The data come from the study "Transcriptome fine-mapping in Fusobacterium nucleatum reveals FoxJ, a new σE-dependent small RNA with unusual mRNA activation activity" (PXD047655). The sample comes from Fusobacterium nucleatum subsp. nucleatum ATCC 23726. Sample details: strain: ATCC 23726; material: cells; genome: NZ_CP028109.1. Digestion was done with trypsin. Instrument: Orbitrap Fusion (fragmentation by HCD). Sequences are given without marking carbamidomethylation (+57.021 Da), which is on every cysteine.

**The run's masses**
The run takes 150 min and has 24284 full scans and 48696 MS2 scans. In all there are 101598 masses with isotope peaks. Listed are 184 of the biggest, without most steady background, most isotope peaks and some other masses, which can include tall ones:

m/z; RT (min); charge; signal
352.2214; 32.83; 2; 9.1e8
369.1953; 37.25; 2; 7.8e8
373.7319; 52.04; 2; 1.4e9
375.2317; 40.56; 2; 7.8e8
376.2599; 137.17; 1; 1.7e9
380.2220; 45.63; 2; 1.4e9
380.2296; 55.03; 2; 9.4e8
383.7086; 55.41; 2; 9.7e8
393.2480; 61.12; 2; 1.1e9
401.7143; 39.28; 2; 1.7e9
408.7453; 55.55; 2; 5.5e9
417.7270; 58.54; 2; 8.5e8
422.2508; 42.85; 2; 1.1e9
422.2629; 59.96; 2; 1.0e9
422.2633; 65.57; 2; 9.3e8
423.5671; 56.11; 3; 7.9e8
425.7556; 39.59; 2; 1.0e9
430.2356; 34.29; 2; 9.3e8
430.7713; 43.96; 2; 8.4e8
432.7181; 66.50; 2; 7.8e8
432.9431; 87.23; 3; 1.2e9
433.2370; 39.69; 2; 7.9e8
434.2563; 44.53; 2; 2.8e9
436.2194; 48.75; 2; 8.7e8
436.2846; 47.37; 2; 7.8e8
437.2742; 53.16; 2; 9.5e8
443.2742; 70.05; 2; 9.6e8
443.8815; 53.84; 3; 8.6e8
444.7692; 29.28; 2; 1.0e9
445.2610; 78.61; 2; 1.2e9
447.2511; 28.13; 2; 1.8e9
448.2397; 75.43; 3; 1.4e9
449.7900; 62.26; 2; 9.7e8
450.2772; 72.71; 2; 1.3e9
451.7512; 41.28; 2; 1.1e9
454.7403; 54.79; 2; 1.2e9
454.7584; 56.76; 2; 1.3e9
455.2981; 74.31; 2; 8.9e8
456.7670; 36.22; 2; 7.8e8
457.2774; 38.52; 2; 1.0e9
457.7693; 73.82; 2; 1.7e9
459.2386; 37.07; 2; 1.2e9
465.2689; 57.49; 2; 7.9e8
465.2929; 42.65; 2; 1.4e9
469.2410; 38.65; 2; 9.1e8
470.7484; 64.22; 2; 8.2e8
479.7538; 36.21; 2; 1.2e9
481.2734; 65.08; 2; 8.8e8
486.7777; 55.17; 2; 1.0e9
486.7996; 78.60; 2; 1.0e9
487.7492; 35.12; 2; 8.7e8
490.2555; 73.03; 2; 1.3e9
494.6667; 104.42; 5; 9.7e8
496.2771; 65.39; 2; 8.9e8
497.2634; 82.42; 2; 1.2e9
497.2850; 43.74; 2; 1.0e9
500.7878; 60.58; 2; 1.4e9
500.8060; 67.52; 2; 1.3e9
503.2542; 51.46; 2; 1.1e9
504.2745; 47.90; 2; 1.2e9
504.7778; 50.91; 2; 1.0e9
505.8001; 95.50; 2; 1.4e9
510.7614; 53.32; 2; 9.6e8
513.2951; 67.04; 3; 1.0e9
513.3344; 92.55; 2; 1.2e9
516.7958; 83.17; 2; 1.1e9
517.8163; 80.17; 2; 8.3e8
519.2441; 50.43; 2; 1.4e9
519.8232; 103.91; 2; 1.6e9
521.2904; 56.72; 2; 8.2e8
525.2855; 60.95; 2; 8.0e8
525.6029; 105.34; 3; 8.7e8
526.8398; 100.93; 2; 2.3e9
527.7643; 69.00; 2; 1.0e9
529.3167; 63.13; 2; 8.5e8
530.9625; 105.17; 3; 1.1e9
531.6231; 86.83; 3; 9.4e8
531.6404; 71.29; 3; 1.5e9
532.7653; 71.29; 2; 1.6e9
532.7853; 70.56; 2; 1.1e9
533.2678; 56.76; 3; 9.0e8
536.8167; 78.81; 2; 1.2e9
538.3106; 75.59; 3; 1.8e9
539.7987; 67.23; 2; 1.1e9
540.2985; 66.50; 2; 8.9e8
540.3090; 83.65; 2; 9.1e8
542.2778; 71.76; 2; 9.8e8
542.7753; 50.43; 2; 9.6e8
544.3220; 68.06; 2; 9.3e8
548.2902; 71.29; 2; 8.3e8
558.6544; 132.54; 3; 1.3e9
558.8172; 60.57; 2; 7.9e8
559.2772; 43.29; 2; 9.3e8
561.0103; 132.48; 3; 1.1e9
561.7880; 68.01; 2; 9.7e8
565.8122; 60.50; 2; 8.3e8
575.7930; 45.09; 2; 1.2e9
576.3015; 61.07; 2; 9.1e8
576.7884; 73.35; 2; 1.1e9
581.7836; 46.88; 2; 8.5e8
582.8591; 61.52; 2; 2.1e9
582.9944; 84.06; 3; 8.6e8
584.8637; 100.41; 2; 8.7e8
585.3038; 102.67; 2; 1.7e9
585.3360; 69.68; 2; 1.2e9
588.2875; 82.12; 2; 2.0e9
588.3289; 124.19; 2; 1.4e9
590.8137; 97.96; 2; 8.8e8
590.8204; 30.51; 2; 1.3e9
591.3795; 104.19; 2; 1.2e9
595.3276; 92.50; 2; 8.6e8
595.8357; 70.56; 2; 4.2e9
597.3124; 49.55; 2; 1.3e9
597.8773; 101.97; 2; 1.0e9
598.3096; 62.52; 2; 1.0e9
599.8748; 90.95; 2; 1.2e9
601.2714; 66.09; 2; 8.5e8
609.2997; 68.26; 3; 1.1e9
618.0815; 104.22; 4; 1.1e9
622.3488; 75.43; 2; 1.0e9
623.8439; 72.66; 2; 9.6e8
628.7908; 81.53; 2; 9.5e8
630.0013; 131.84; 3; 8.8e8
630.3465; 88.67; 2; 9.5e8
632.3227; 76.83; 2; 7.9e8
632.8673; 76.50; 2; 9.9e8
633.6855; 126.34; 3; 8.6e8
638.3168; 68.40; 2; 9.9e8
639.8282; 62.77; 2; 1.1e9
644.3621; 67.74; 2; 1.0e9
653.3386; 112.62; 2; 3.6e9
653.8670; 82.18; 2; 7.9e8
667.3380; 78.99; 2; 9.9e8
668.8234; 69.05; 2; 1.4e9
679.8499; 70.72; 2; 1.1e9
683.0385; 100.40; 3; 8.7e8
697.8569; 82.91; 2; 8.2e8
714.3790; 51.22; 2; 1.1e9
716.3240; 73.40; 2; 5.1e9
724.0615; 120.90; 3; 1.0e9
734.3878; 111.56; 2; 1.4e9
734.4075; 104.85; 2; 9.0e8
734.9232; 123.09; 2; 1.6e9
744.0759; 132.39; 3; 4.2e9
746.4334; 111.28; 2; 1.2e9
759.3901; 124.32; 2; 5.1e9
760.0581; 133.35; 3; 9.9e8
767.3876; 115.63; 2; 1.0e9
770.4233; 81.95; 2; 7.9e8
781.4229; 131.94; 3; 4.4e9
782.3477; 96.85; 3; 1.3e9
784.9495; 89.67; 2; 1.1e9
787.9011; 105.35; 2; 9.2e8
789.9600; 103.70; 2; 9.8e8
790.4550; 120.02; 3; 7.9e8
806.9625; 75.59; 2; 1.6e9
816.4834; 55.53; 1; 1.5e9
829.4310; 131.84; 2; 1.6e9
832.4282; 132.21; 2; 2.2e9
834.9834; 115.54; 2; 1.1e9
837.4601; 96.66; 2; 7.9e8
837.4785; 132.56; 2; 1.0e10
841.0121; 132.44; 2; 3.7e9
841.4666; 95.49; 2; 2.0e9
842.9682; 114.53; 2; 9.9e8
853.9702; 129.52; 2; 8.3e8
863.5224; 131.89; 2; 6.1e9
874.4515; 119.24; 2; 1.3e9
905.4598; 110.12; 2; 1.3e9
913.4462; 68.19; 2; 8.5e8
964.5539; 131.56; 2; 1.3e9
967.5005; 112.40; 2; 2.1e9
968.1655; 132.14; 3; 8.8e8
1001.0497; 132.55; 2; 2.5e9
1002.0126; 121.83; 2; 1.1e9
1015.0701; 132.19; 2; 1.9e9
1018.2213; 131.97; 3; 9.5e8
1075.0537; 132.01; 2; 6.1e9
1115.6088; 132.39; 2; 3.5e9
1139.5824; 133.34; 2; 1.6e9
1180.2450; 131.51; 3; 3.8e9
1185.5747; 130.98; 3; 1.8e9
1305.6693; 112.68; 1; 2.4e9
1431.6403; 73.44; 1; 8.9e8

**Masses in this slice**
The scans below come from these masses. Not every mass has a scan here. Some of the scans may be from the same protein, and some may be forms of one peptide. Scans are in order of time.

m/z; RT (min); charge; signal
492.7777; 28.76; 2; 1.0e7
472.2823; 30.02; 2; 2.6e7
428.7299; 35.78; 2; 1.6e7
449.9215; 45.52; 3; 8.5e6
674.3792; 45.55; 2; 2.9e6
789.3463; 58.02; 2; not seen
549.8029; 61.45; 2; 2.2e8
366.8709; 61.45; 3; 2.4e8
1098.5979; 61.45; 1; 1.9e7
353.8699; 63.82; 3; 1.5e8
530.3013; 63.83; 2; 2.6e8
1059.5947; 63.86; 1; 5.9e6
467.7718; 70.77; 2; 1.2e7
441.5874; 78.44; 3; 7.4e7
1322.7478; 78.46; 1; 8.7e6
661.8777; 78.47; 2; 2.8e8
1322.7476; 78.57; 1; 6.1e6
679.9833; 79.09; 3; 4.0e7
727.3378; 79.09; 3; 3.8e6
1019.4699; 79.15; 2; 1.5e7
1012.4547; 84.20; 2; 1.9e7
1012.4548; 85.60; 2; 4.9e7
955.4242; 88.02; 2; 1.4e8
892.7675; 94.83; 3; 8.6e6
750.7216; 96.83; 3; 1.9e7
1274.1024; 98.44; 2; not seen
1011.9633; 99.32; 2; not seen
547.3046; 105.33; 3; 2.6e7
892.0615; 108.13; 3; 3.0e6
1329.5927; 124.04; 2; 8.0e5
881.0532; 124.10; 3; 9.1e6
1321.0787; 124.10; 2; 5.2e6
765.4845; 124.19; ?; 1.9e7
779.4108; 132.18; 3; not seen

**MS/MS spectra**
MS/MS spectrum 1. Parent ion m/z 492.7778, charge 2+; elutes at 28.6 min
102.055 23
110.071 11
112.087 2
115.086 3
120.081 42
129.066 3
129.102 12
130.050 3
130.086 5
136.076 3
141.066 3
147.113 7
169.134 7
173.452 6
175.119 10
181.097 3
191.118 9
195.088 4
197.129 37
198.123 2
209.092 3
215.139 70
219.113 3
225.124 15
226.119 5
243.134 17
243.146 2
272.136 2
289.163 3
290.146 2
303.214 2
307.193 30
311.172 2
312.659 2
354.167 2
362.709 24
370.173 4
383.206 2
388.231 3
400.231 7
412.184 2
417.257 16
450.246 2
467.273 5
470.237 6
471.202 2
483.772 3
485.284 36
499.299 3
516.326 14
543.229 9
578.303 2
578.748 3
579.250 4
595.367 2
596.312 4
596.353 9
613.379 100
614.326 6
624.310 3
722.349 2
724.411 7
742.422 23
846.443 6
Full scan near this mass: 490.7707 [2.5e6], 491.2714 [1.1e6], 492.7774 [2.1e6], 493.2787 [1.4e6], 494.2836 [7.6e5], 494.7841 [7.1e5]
Rank 1: ELEPVNRK
Certainty: almost certain
Marked peaks: y1 at 147.11, y2 at 303.21, y3 at 417.26, y4 at 516.33, y5 at 613.38, y5++ at 307.19, y6 at 742.42, b2 at 243.13, y1-H2O at 129.10, y1-NH3 at 130.09, y3-NH3 at 400.23, y4-NH3 at 499.30, y5-NH3 at 596.35, y6-H2O at 724.41, y6-H2O++ at 362.71, b2-H2O at 225.12, b3-H2O at 354.17, a1 at 102.06, a2 at 215.14, p-H2O++ at 483.77, internal-PV-CO at 169.13, internal-PV at 197.13, internal-PVN at 311.17, internal-PVNR at 467.27, Imm-R-NH3 at 112.09

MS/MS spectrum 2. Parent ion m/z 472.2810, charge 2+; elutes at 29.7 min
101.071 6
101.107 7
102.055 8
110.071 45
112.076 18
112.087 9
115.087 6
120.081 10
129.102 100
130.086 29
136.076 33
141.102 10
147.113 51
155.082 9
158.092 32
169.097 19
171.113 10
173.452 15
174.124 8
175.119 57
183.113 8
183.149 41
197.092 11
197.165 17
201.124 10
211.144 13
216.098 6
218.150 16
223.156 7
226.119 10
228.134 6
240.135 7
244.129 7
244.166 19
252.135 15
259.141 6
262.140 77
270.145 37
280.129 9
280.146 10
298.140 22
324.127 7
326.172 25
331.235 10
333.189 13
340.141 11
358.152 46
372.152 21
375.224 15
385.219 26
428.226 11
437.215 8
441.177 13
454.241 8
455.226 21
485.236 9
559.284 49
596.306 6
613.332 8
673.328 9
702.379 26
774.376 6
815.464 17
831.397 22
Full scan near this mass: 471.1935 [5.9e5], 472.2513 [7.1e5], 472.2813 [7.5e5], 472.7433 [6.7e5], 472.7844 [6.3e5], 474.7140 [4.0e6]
Rank 1: KINEQLAK
Certainty: highly likely
Marked peaks: y1 at 147.11, y2 at 218.15, y3 at 331.24, y6 at 702.38, y7 at 815.46, b5 at 613.33, y1-H2O at 129.10, y1-NH3 at 130.09, y2-NH3 at 201.12, b5-NH3 at 596.31, a1 at 101.11, Imm-Q at 101.07, Imm-E at 102.06

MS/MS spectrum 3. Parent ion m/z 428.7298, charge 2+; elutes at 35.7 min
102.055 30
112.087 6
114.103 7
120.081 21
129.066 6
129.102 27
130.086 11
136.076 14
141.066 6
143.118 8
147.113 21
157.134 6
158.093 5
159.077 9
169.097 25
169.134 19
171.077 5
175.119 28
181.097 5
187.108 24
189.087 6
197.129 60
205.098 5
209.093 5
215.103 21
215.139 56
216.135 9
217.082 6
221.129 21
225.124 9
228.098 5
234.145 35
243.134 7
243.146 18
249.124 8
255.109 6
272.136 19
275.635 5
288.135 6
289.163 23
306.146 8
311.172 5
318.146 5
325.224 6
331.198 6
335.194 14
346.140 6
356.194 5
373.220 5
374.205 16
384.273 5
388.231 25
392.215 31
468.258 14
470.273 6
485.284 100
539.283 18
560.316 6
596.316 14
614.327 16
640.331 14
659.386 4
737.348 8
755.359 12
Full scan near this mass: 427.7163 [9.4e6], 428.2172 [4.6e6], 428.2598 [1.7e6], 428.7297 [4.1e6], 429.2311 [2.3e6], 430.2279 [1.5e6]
Against scan 1, this peptide measures about 128.10 Da lighter. The peaks in common include that scan's b2. Moved by the same mass, divided by the ion's charge: that scan's y2 to 175.12 (y1 here), y3 to 289.16 (y2 here), y4 to 388.23 (y3 here), y5 to 485.28 (y4 here), y5++ to 243.15 (y4++ here).
Rank 1: ELEPVNR
Certainty: almost certain
Marked peaks: y1 at 175.12, y2 at 289.16, y3 at 388.23, y4 at 485.28, y4++ at 243.15, y5 at 614.33, b2 at 243.13, y1-NH3 at 158.09, y2-NH3 at 272.14, y4-NH3 at 468.26, y5-H2O at 596.32, b2-H2O at 225.12, a1 at 102.06, a2 at 215.14, internal-PVN at 311.17, Imm-R-NH3 at 112.09
Probable second peptide in the scan: VDTFGTSK [z=2] - y1 at 147.11, b2 at 215.10, y2 at 234.15, y3 at 335.19, y4 at 392.22, y5 at 539.28, y6 at 640.33, y7 at 755.36

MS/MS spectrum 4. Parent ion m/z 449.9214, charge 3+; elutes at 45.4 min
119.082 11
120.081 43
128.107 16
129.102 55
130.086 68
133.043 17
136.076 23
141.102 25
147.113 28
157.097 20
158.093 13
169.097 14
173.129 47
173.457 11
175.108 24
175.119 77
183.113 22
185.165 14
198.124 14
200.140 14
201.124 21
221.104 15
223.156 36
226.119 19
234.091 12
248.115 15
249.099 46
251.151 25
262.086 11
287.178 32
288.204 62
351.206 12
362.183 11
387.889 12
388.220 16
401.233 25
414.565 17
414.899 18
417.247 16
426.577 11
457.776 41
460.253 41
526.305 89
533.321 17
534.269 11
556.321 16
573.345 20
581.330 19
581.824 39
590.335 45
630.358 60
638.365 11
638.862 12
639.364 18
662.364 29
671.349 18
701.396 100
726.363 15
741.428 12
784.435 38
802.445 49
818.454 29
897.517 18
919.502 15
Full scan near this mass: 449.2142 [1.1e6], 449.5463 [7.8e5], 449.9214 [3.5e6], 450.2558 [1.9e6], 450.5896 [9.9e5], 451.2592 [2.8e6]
Rank 1: APQHIIDRELR
Certainty: almost certain
Marked peaks: y1 at 175.12, y2 at 288.20, y3 at 417.25, y4 at 573.35, y4++ at 287.18, y6++ at 401.23, y7++ at 457.78, y8++ at 526.31, y8+++ at 351.21, y9++ at 590.34, y10++ at 638.86, b2 at 169.10, y1-NH3 at 158.09, y4-NH3 at 556.32, y5-NH3 at 671.35, y6-NH3 at 784.44, y7-NH3 at 897.52, y9-H2O++ at 581.33, y9-NH3++ at 581.82, a2 at 141.10, y10++ M+1 at 639.36

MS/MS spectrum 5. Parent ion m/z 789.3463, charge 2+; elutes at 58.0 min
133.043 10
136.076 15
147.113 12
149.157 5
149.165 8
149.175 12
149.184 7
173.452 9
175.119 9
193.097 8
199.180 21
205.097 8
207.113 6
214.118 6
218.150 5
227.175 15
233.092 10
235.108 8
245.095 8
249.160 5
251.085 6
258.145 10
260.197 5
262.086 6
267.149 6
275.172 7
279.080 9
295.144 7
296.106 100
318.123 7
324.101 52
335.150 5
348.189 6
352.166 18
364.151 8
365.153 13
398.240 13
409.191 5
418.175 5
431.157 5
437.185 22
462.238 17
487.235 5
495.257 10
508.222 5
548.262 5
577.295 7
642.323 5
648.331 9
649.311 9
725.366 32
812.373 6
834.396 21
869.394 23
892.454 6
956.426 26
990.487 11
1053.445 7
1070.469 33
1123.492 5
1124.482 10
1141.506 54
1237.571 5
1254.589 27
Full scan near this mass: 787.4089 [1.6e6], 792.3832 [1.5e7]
Rank 1: CYIANSGYTNVCR
Certainty: almost certain
Marked peaks: y1 at 175.12, y2 at 335.15, y4 at 548.26, y5 at 649.31, y6 at 812.37, y7 at 869.39, y8 at 956.43, y9 at 1070.47, y10 at 1141.51, y11 at 1254.59, b2 at 324.10, b3 at 437.19, b4 at 508.22, y2-NH3 at 318.12, y9-NH3 at 1053.45, y10-H2O at 1123.49, y10-NH3 at 1124.48, y11-NH3 at 1237.57, a1 at 133.04, a2 at 296.11, a3 at 409.19, internal-NV at 214.12, internal-YIAN at 462.24, Imm-Y at 136.08

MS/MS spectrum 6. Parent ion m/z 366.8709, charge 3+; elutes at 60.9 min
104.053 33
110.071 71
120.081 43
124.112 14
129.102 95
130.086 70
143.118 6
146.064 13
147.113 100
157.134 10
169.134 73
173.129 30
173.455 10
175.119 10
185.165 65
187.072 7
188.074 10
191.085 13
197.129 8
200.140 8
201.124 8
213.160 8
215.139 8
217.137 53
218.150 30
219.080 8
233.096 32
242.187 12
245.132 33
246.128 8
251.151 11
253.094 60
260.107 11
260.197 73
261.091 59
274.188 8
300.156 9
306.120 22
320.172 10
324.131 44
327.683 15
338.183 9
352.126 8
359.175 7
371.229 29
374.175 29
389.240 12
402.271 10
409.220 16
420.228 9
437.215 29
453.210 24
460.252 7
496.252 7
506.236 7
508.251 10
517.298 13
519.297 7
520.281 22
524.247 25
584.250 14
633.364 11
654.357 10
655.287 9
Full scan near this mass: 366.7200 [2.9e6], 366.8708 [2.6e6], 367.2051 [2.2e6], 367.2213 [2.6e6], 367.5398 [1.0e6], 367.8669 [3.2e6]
Rank 1: IMSLHDAIAK
Certainty: almost certain
Marked peaks: y1 at 147.11, y2 at 218.15, y4 at 402.27, y5 at 517.30, y6 at 654.36, y6++ at 327.68, b2 at 245.13, y1-H2O at 129.10, y1-NH3 at 130.09, y2-H2O at 200.14, y2-NH3 at 201.12, a2 at 217.14, internal-DAI at 300.16, internal-SLH-H2O at 320.17, internal-HDA at 324.13, internal-SLH at 338.18, internal-LHDA at 437.22, internal-SLHD at 453.21, Imm-M at 104.05, Imm-H at 110.07

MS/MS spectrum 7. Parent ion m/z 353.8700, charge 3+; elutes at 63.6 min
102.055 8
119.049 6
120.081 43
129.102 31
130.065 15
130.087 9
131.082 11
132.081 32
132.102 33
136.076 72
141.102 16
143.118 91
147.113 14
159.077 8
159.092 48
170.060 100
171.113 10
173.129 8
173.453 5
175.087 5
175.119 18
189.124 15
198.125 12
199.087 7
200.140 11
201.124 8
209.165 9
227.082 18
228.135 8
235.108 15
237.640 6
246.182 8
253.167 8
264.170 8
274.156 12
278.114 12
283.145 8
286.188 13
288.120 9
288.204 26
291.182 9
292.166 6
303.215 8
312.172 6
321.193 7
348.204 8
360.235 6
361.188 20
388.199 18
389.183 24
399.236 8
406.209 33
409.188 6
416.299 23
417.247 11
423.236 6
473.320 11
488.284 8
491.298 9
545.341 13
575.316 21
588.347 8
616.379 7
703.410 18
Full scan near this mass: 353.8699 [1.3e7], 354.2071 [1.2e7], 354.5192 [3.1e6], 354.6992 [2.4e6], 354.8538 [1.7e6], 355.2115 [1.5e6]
Rank 1: WGISAEIRK
Certainty: almost certain
Marked peaks: y1 at 147.11, y2 at 303.22, y3 at 416.30, y4 at 545.34, y5 at 616.38, y6 at 703.41, y1-H2O at 129.10, y1-NH3 at 130.09, y2-NH3 at 286.19, y3-NH3++ at 200.14, y4-H2O++ at 264.17, Imm-E at 102.06, Imm-W at 159.09

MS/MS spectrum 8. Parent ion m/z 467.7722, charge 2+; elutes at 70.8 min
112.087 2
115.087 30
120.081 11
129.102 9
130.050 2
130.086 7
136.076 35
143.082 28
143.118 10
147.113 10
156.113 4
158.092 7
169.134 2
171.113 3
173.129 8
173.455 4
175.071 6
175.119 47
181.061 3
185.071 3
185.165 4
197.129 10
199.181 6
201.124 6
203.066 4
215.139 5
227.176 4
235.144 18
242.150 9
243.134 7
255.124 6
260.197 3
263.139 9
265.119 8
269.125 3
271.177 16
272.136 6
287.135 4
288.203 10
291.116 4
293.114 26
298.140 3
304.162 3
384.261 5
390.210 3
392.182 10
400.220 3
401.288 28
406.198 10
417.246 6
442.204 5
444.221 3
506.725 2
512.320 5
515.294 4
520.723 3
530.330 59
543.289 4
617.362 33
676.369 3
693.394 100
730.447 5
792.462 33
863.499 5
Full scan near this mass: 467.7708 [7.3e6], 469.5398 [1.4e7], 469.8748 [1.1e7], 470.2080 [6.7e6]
Rank 1: AAVYEIIR
Certainty: almost certain
Marked peaks: y1 at 175.12, y2 at 288.20, y3 at 401.29, y4 at 530.33, y5 at 693.39, y6 at 792.46, y7 at 863.50, b2 at 143.08, b3 at 242.15, y1-NH3 at 158.09, y2-NH3 at 271.18, y3-NH3 at 384.26, y4-H2O at 512.32, y5-NH3 at 676.37, a2 at 115.09, internal-AV-CO at 143.12, internal-AV at 171.11, internal-II-CO at 199.18, internal-EI-CO at 215.14, internal-II at 227.18, internal-VY-CO at 235.14, internal-EI at 243.13, internal-VY at 263.14, internal-YE-CO at 265.12, internal-YE at 293.11, internal-VYE at 392.18, internal-YEI at 406.20, Imm-R-NH3 at 112.09, Imm-Y at 136.08

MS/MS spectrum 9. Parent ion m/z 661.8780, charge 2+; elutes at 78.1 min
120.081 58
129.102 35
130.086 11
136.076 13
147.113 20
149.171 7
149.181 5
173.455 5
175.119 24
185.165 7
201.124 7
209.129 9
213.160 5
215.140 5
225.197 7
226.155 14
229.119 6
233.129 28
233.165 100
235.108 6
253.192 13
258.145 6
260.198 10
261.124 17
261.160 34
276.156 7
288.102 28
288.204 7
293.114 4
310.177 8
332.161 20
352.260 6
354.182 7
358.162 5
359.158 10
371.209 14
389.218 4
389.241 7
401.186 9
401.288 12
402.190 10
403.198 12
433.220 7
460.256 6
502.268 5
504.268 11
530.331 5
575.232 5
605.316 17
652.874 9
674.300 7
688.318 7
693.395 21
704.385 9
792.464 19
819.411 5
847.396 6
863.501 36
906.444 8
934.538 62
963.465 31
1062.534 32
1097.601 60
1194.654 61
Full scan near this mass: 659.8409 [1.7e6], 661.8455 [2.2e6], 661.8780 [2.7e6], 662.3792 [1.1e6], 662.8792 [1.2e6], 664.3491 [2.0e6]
Relative to scan 8, the neutral mass is about 388.21 Da heavier. Shared peaks include scan 8's y1, y2, y3, y4, y5, y6 and y7.
Rank 1: KPYAAVYEIIR
Certainty: almost certain
Marked peaks: y1 at 175.12, y2 at 288.20, y3 at 401.29, y4 at 530.33, y5 at 693.40, y6 at 792.46, y7 at 863.50, y8 at 934.54, y9 at 1097.60, y10 at 1194.65, b2 at 226.16, b3 at 389.22, b4 at 460.26, b2-NH3 at 209.13, b3-H2O at 371.21, p-H2O++ at 652.87, internal-PYA at 332.16, internal-PYAA at 403.20, internal-PYAAV at 502.27, Imm-Y at 136.08

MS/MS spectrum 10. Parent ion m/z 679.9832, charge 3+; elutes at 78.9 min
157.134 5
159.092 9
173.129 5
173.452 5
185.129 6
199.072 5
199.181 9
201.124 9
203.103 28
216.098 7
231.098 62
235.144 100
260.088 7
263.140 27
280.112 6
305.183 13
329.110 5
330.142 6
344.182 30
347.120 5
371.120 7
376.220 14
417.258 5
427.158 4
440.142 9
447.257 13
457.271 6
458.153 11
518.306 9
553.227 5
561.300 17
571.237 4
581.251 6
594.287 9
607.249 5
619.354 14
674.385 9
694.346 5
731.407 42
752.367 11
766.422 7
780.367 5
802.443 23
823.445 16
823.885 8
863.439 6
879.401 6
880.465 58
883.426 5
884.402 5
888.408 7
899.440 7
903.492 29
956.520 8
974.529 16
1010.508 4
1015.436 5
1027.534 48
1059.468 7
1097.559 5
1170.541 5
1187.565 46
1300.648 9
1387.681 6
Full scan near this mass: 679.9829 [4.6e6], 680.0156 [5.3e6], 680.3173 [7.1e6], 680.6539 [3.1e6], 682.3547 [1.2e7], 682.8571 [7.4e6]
Rank 1: YVESGDSLCFGGFTTNRK
Certainty: almost certain
Marked peaks: y3 at 417.26, y4 at 518.31, y5 at 619.35, y6 at 766.42, y7 at 823.45, y8 at 880.47, y9 at 1027.53, y10 at 1187.57, y10++ at 594.29, y11 at 1300.65, y12 at 1387.68, y12++ at 694.35, y14++ at 780.37, y15++ at 823.89, y16++ at 888.41, b2 at 263.14, y8-NH3 at 863.44, y9-NH3 at 1010.51, y10-NH3 at 1170.54, y16-H2O++ at 879.40, a2 at 235.14, internal-SL-CO at 173.13, internal-SL at 201.12, internal-TT at 203.10, internal-TN at 216.10, internal-SGD at 260.09, internal-SGDS at 347.12

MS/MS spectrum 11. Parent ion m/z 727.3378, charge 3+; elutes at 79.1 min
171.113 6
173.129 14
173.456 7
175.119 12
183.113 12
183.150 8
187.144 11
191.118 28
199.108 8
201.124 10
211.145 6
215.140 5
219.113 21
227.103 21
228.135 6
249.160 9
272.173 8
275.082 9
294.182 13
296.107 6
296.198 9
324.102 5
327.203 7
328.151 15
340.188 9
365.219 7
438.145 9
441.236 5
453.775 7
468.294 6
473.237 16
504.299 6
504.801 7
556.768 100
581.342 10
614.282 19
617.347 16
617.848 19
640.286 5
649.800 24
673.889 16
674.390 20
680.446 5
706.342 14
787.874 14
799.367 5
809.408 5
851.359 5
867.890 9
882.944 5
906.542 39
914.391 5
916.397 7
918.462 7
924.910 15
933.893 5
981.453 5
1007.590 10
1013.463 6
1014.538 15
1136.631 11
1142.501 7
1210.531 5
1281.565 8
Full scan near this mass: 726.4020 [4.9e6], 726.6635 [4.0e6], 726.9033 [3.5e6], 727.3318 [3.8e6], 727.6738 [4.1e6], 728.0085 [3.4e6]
Rank 1: AFINCYIAN[Deamidated]SGYTNVCRR
Certainty: highly likely
Lower-ranked matches: AFINCYIANSGYTN[Deamidated]VCRR (less likely)
The doubt is over which residue is modified.
Marked peaks, assuming the first: y1 at 175.12, y9++ at 556.77, y10++ at 614.28, y11++ at 649.80, y12++ at 706.34, y13++ at 787.87, y14++ at 867.89, y15++ at 924.91, y16++ at 981.45, b2 at 219.11, y10-NH3 at 1210.53, y11-NH3 at 1281.57, y15-NH3++ at 916.40, a2 at 191.12, internal-NCY at 438.15

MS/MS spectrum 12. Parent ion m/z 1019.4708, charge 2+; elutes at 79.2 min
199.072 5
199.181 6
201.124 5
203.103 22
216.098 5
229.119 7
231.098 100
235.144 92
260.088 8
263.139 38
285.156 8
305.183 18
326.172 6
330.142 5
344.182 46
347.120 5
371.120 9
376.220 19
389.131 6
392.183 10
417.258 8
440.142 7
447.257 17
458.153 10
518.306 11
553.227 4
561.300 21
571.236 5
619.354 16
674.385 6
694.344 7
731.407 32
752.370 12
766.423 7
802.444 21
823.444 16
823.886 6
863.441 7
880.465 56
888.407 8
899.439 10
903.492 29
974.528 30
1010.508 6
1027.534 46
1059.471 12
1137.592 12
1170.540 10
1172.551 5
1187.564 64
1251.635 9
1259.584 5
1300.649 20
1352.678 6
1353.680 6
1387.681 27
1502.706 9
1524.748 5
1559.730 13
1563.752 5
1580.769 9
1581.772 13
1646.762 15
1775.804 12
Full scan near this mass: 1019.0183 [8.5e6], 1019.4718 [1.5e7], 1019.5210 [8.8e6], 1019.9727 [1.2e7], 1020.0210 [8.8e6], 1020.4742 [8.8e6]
The same neutral mass as scan 10, in a different charge state and at about the same time. The peaks in common include scan 10's y8, y9, y10, y11, y12, y12++, y15++ and y16++.
Rank 1: YVESGDSLCFGGFTTNRK
Certainty: almost certain
Marked peaks: y3 at 417.26, y4 at 518.31, y5 at 619.35, y6 at 766.42, y7 at 823.44, y8 at 880.47, y9 at 1027.53, y10 at 1187.56, y11 at 1300.65, y12 at 1387.68, y12++ at 694.34, y13 at 1502.71, y14 at 1559.73, y15 at 1646.76, y15++ at 823.89, y16 at 1775.80, y16++ at 888.41, b2 at 263.14, b3 at 392.18, y8-NH3 at 863.44, y9-NH3 at 1010.51, y10-NH3 at 1170.54, a2 at 235.14, internal-SL at 201.12, internal-TT at 203.10, internal-TN at 216.10, internal-VE at 229.12, internal-SGD at 260.09, internal-SGDS at 347.12, internal-ESGD at 389.13

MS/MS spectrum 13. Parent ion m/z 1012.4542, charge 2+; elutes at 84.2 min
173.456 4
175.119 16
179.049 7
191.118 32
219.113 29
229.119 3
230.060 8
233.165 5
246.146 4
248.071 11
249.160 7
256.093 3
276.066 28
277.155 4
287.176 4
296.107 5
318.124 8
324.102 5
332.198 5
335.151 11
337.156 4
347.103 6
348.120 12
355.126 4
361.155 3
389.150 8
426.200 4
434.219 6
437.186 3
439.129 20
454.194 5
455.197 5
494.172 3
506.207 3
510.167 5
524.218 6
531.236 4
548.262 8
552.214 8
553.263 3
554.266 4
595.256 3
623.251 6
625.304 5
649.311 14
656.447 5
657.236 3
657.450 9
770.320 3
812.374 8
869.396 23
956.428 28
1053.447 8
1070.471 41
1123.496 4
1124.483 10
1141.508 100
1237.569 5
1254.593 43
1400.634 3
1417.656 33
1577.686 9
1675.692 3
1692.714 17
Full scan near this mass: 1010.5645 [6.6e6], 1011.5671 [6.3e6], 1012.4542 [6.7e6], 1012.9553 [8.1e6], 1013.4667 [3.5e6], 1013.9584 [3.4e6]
Against scan 5, the neutral mass is about 446.22 Da heavier. Recurring here: that scan's y4, y5, y6, y7, y8, y9, y10 and y11. Shifted by that mass: scan 5's b2 to 770.32 (b6 here).
Rank 1: AFIN[Deamidated]CYIANSGYTNVCR
Certainty: almost certain
Marked peaks: y1 at 175.12, y2 at 335.15, y3 at 434.22, y4 at 548.26, y5 at 649.31, y6 at 812.37, y7 at 869.40, y8 at 956.43, y9 at 1070.47, y10 at 1141.51, y11 at 1254.59, y12 at 1417.66, y13 at 1577.69, y14 at 1692.71, b2 at 219.11, b3 at 332.20, b6 at 770.32, y2-NH3 at 318.12, y4-NH3 at 531.24, y9-NH3 at 1053.45, y10-H2O at 1123.50, y10-NH3 at 1124.48, y11-NH3 at 1237.57, y12-NH3 at 1400.63, y14-NH3 at 1675.69, a2 at 191.12, internal-IN[Deamidated] at 229.12, internal-N[Deamidated]C-CO at 248.07, internal-YI-CO at 249.16, internal-N[Deamidated]C at 276.07, internal-YI at 277.16, internal-CY-CO at 296.11, internal-CY at 324.10, internal-IN[Deamidated]C at 389.15, internal-CYI at 437.19, internal-N[Deamidated]CY at 439.13, internal-IN[Deamidated]CY at 552.21

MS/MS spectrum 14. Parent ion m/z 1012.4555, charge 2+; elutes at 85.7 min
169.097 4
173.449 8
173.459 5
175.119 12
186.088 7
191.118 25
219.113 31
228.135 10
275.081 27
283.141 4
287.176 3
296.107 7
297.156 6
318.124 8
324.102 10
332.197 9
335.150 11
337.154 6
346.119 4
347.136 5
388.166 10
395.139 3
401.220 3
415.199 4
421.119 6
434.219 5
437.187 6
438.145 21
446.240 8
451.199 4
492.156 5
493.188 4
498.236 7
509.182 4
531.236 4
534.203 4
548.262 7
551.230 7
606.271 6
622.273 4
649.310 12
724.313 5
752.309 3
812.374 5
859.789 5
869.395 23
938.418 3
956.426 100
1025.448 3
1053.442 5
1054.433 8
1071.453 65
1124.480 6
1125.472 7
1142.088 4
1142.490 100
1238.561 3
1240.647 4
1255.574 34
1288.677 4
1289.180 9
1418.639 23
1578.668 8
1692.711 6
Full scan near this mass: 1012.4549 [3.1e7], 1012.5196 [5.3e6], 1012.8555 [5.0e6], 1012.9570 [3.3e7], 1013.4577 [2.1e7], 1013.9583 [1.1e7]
The same precursor as scan 13, but 2 min later. A modification may sit on another residue here, which would move the fragments between the two sites. Recurring here: scan 13's y2, y3, y4, y5, y6, y7, y8 and y14.
Rank 1: AFINCYIAN[Deamidated]SGYTNVCR
Certainty: almost certain
Marked peaks: y1 at 175.12, y2 at 335.15, y3 at 434.22, y4 at 548.26, y5 at 649.31, y6 at 812.37, y7 at 869.40, y8 at 956.43, y9 at 1071.45, y10 at 1142.49, y11 at 1255.57, y12 at 1418.64, y13 at 1578.67, y14 at 1692.71, b2 at 219.11, b3 at 332.20, b4 at 446.24, b5 at 606.27, y2-NH3 at 318.12, y4-NH3 at 531.24, y8-H2O at 938.42, y9-H2O at 1053.44, y9-NH3 at 1054.43, y10-H2O at 1124.48, y10-NH3 at 1125.47, b6-NH3 at 752.31, a2 at 191.12, internal-IN at 228.14, internal-NC at 275.08, internal-CY-CO at 296.11, internal-CY at 324.10, internal-INC at 388.17, internal-CYI at 437.19, internal-NCY at 438.15, internal-INCY at 551.23

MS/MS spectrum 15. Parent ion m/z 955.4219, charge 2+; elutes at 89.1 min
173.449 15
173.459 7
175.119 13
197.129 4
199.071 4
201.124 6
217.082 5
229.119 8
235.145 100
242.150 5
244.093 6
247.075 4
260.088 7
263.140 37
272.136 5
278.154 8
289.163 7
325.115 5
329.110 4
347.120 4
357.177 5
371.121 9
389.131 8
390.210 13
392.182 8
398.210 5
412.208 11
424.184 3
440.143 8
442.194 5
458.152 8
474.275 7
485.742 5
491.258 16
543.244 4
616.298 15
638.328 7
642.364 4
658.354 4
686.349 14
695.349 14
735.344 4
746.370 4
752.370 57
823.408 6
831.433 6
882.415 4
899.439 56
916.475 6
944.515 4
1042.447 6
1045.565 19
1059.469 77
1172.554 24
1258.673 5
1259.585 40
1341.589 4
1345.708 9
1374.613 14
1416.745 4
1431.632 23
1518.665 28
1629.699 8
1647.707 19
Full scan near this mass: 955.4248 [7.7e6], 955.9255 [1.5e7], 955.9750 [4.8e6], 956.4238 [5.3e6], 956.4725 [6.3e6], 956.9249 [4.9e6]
Against scan 12, the neutral mass is about 128.10 Da lighter. Recurring here: that scan's b2 and b3. Moved by the same mass: scan 12's y3 to 289.16 (y2 here), y4 to 390.21 (y3 here), y5 to 491.26 (y4 here), y6 to 638.33 (y5 here), y7 to 695.35 (y6 here).
Rank 1: YVESGDSLCFGGFTTNR
Certainty: almost certain
Marked peaks: y1 at 175.12, y2 at 289.16, y3 at 390.21, y4 at 491.26, y5 at 638.33, y6 at 695.35, y7 at 752.37, y8 at 899.44, y9 at 1059.47, y10 at 1172.55, y11 at 1259.59, y12 at 1374.61, y13 at 1431.63, y14 at 1518.67, y15 at 1647.71, b2 at 263.14, b3 at 392.18, y2-NH3 at 272.14, y7-NH3 at 735.34, y8-NH3 at 882.42, y9-NH3 at 1042.45, y15-H2O at 1629.70, a2 at 235.15, internal-ES-H2O at 199.07, internal-SL at 201.12, internal-ES at 217.08, internal-VE at 229.12, internal-SGD at 260.09, internal-SGDS at 347.12, internal-ESGD at 389.13

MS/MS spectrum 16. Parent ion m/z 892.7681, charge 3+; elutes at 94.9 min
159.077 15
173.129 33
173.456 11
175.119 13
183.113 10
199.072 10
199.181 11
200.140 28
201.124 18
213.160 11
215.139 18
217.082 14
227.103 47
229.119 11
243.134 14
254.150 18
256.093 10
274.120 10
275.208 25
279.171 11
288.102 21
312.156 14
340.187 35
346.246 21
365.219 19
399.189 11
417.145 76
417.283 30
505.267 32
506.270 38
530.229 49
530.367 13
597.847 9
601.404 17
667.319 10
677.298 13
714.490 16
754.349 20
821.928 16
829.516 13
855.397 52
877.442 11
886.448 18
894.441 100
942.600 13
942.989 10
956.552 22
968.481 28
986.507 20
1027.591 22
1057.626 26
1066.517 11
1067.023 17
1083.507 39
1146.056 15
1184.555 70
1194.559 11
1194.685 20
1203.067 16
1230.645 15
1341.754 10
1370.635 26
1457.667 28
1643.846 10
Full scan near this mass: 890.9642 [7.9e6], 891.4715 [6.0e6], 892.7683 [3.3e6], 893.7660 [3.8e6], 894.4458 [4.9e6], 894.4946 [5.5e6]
Rank 1: ASIN[Deamidated]GTCSIEGDEFHDIDIAIAAKK
Certainty: highly likely
Marked peaks: y2 at 275.21, y3 at 346.25, y4 at 417.28, y5 at 530.37, y6 at 601.40, y7 at 714.49, y8 at 829.52, y9 at 942.60, y10 at 1057.63, y11 at 1194.69, y11++ at 597.85, y12 at 1341.75, y15++ at 821.93, y16++ at 886.45, y17++ at 942.99, y18++ at 986.51, y19++ at 1066.52, y22++ at 1203.07, b2 at 159.08, y16-H2O++ at 877.44, y22-NH3++ at 1194.56, b3-H2O at 254.15, y19++ M+1 at 1067.02

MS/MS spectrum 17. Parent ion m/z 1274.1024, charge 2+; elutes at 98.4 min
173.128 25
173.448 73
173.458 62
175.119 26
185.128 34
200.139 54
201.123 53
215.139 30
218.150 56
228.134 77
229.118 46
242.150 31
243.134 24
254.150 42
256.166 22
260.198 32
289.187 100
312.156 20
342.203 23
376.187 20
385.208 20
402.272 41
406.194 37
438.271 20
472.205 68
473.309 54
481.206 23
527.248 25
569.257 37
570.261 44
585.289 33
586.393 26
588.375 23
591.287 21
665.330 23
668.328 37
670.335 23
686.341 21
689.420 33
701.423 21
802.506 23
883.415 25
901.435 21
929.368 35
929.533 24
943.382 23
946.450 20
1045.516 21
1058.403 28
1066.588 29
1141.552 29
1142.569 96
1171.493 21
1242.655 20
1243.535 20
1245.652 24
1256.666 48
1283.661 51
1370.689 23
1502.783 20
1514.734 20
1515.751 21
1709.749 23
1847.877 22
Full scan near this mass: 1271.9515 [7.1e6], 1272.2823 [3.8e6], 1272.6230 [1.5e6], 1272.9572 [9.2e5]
Rank 1: ASINGTCSIEGDEFHDIDIAIAAK
Certainty: highly likely
Marked peaks: y2 at 218.15, y3 at 289.19, y4 at 402.27, y5 at 473.31, y6 at 586.39, y7 at 701.42, y9 at 929.53, y10 at 1066.59, y2-H2O at 200.14, y2-NH3 at 201.12, b3-H2O at 254.15, b6-NH3 at 527.25, internal-AIA at 256.17, internal-IDI at 342.20, internal-HDID at 481.21

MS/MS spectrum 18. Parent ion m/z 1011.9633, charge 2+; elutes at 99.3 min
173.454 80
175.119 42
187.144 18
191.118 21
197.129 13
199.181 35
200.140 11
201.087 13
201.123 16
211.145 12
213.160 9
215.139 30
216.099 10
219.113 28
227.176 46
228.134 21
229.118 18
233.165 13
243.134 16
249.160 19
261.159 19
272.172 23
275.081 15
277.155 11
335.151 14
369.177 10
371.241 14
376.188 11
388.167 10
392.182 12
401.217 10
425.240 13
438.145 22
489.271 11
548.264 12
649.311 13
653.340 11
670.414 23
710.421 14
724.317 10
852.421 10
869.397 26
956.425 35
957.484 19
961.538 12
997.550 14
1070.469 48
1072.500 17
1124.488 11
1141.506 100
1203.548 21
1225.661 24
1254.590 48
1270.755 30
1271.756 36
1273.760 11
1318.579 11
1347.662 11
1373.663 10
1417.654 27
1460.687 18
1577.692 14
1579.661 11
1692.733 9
Against scan 13, the neutral mass is about 0.98 Da lighter. Recurring here: scan 13's y5, y7, y8, y9, y10, y11, y12 and y13.
Rank 1: AFINCYIANSGYTNVCR
Certainty: almost certain
Marked peaks: y1 at 175.12, y2 at 335.15, y4 at 548.26, y5 at 649.31, y7 at 869.40, y8 at 956.43, y9 at 1070.47, y10 at 1141.51, y11 at 1254.59, y12 at 1417.65, y13 at 1577.69, b2 at 219.11, y10-NH3 at 1124.49, a2 at 191.12, internal-INC at 388.17, internal-NCY at 438.15

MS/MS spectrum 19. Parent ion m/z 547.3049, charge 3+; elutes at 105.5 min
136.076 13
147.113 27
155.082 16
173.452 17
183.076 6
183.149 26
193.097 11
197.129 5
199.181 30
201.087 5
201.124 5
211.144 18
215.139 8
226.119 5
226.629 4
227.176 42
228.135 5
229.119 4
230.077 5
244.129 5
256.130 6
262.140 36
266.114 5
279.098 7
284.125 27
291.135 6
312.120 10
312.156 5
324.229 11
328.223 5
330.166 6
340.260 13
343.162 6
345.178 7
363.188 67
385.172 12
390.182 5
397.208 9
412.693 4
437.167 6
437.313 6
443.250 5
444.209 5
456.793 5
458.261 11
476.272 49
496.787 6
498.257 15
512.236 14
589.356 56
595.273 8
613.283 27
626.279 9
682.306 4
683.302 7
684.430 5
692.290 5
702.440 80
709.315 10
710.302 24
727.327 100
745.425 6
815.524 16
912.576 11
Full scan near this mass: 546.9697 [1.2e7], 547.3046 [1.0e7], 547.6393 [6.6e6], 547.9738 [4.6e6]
Rank 1: not identified

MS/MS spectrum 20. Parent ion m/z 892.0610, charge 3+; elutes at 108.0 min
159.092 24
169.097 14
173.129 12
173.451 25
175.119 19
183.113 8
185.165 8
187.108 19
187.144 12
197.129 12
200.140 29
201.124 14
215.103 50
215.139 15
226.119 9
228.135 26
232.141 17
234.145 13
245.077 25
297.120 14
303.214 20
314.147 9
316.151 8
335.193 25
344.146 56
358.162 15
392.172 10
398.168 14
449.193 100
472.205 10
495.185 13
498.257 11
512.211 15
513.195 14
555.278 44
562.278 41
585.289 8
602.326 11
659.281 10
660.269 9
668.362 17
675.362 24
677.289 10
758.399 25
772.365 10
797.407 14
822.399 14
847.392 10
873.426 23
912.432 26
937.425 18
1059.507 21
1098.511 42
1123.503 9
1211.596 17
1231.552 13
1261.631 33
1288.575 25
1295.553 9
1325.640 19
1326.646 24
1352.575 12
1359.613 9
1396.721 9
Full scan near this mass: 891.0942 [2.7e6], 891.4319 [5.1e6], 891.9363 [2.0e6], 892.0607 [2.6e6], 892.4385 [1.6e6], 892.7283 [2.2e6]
Rank 1: QGQTDFIGYSGPAGGDWDM[Oxidation]LIGCGR
Certainty: almost certain
Marked peaks: y1 at 175.12, y2 at 232.14, y3 at 392.17, y4 at 449.19, y5 at 562.28, y6 at 675.36, y7 at 822.40, y8 at 937.43, y9 at 1123.50, y11 at 1295.55, y12 at 1352.58, b3 at 314.15, b6 at 677.29, b8 at 847.39, y7-CH4SO at 758.40, y8-CH4SO at 873.43, y9-CH4SO at 1059.51, y11-CH4SO at 1231.55, y12-CH4SO at 1288.58, y13-CH4SO at 1359.61, b3-NH3 at 297.12, b4-NH3 at 398.17, b5-H2O at 512.21, b5-NH3 at 513.20, b6-H2O at 659.28, b6-NH3 at 660.27, b7-H2O at 772.37, internal-GPA at 226.12, Imm-W at 159.09

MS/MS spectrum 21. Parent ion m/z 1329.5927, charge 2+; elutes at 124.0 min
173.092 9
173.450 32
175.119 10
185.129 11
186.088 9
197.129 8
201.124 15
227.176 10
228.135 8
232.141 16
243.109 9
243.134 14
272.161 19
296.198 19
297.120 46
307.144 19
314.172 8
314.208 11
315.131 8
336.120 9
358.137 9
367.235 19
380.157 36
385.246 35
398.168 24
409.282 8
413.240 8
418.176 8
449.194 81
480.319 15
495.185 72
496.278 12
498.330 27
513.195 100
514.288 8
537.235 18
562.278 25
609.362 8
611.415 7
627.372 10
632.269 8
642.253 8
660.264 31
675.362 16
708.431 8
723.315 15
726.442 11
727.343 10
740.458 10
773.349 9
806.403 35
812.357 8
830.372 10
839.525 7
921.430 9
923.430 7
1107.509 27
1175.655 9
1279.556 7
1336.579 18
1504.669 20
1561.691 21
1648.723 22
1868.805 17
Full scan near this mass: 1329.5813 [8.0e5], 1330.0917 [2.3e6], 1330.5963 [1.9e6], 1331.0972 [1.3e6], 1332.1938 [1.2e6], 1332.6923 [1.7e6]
Compared with scan 20, the neutral mass is about 15.99 Da lighter. The peaks in common include that scan's y1, y2, y4, y5 and y6. Moved by the same mass: scan 20's y7 to 806.40, y8 to 921.43, y9 to 1107.51, y11 to 1279.56, y12 to 1336.58.
Rank 1: QGQTDFIGYSGPAGGDWDMLIGCGR
Certainty: almost certain
Marked peaks: y1 at 175.12, y2 at 232.14, y4 at 449.19, y5 at 562.28, y6 at 675.36, y7 at 806.40, y8 at 921.43, y9 at 1107.51, y11 at 1279.56, y12 at 1336.58, y14 at 1504.67, y15 at 1561.69, y16 at 1648.72, y18 at 1868.81, b2 at 186.09, b3-NH3 at 297.12, b4-NH3 at 398.17, b5-NH3 at 513.20, b6-NH3 at 660.26, b7-NH3 at 773.35, b8-NH3 at 830.37, internal-LI at 227.18

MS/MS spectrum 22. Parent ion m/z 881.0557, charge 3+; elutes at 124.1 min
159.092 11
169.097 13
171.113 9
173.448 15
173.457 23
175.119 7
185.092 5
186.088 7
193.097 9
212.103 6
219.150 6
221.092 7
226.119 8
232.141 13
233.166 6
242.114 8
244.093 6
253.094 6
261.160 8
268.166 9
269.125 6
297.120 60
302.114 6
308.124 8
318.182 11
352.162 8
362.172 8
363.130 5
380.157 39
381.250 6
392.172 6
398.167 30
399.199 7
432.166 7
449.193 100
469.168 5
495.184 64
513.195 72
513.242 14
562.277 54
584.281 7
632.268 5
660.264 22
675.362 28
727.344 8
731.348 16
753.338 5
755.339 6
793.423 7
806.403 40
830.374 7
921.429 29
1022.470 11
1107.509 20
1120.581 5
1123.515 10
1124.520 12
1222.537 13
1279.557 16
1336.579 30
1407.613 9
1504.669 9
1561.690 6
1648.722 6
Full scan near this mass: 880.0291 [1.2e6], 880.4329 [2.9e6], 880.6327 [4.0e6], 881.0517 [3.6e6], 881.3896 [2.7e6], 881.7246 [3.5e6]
Relative to scan 21, this peptide measures about 17.03 Da lighter. Shared peaks include scan 21's y7, y8, y9, y11, y12, y14, y15 and y16.
Rank 1: [Gln->pyro-Glu]-QGQTDFIGYSGPAGGDWDMLIGCGR
Certainty: almost certain
Marked peaks: y1 at 175.12, y2 at 232.14, y3 at 392.17, y4 at 449.19, y5 at 562.28, y6 at 675.36, y7 at 806.40, y8 at 921.43, y9 at 1107.51, y10 at 1222.54, y11 at 1279.56, y12 at 1336.58, y13 at 1407.61, y14 at 1504.67, y15 at 1561.69, y16 at 1648.72, b3 at 297.12, b4 at 398.17, b5 at 513.20, b6 at 660.26, b8 at 830.37, y4-NH3 at 432.17, b4-H2O at 380.16, b5-H2O at 495.18, b7-H2O at 755.34, a3 at 269.13, a6 at 632.27, internal-PA at 169.10, internal-IG at 171.11, internal-GQ at 186.09, internal-GY-CO at 193.10, internal-GY at 221.09, internal-GPA at 226.12, internal-FI-CO at 233.17, internal-SGP at 242.11, internal-FI at 261.16, internal-DW at 302.11, internal-GYS at 308.12, internal-FIG at 318.18, Imm-W at 159.09

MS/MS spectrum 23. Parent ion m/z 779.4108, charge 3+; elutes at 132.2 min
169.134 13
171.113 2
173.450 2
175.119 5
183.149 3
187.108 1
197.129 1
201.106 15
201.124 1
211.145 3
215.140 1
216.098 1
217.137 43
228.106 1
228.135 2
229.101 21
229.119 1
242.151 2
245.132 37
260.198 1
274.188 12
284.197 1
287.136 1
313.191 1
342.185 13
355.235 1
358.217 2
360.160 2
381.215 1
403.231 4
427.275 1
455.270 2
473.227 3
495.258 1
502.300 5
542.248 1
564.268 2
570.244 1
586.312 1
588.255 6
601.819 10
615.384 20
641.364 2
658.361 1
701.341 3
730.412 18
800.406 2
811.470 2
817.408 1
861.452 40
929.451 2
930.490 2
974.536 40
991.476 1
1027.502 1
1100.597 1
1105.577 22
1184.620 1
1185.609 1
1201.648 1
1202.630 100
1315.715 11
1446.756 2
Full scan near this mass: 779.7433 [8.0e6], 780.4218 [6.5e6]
Rank 1: VAGNSSVYMILTGLLNNEAEIK
Certainty: highly likely
Marked peaks: y2 at 260.20, y7 at 817.41, y8 at 930.49, y10 at 1100.60, y11 at 1201.65, b2 at 171.11, b3 at 228.14, y11-NH3 at 1184.62

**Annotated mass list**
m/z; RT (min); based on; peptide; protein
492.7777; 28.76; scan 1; ELEPVNRK; valS
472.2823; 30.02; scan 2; KINEQLAK; valS
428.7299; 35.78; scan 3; ELEPVNR; valS
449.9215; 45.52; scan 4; APQHIIDRELR; valS
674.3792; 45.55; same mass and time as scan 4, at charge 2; APQHIIDRELR; valS
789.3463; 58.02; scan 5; CYIANSGYTNVCR; gctA
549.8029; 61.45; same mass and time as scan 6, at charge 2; IMSLHDAIAK; gctA
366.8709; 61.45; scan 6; IMSLHDAIAK; gctA
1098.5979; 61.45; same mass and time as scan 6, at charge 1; IMSLHDAIAK; gctA
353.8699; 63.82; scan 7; WGISAEIRK; gctA
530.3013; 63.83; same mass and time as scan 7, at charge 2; WGISAEIRK; gctA
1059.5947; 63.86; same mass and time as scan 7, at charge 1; WGISAEIRK; gctA
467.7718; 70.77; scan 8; AAVYEIIR; gctA
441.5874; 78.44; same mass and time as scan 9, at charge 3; KPYAAVYEIIR; gctA
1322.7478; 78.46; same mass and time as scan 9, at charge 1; KPYAAVYEIIR; gctA
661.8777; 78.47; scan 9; KPYAAVYEIIR; gctA
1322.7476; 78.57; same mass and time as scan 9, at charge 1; KPYAAVYEIIR; gctA
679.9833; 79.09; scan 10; YVESGDSLCFGGFTTNRK; gctA
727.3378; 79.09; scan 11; AFINCYIAN[Deamidated]SGYTNVCRR (site uncertain); gctA
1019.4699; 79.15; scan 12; YVESGDSLCFGGFTTNRK; gctA
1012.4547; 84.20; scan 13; AFIN[Deamidated]CYIANSGYTNVCR; gctA
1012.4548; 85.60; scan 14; AFINCYIAN[Deamidated]SGYTNVCR; gctA
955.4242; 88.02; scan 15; YVESGDSLCFGGFTTNR; gctA
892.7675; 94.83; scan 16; ASIN[Deamidated]GTCSIEGDEFHDIDIAIAAKK; gctA
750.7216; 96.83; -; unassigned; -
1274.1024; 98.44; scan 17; ASINGTCSIEGDEFHDIDIAIAAK; gctA
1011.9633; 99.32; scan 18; AFINCYIANSGYTNVCR; gctA
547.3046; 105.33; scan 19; unassigned; -
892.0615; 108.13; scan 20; QGQTDFIGYSGPAGGDWDM[Oxidation]LIGCGR; gctA
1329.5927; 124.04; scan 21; QGQTDFIGYSGPAGGDWDMLIGCGR; gctA
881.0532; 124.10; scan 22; [Gln->pyro-Glu]-QGQTDFIGYSGPAGGDWDMLIGCGR; gctA
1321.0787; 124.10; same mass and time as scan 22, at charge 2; [Gln->pyro-Glu]-QGQTDFIGYSGPAGGDWDMLIGCGR; gctA
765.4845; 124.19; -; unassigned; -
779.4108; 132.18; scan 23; VAGNSSVYMILTGLLNNEAEIK; valS

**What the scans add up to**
- Scans 1, 2, 3, 4 and 23: 5 peptides of Valine--tRNA ligase (valS, Q8RHK3). These scans cover residues 806-835, 839-846 and 856-866 of its 887 residues.
- Scans 5, 6, 7, 8, 9, 10, 11, 12, 13, 14, 15, 16, 17, 18, 20, 21 and 22: 12 peptides of Glutaconate CoA-transferase subunit A (gctA, D5RC25). These scans cover residues 4-66, 69-86, 135-143 and 184-208 of its 321 residues.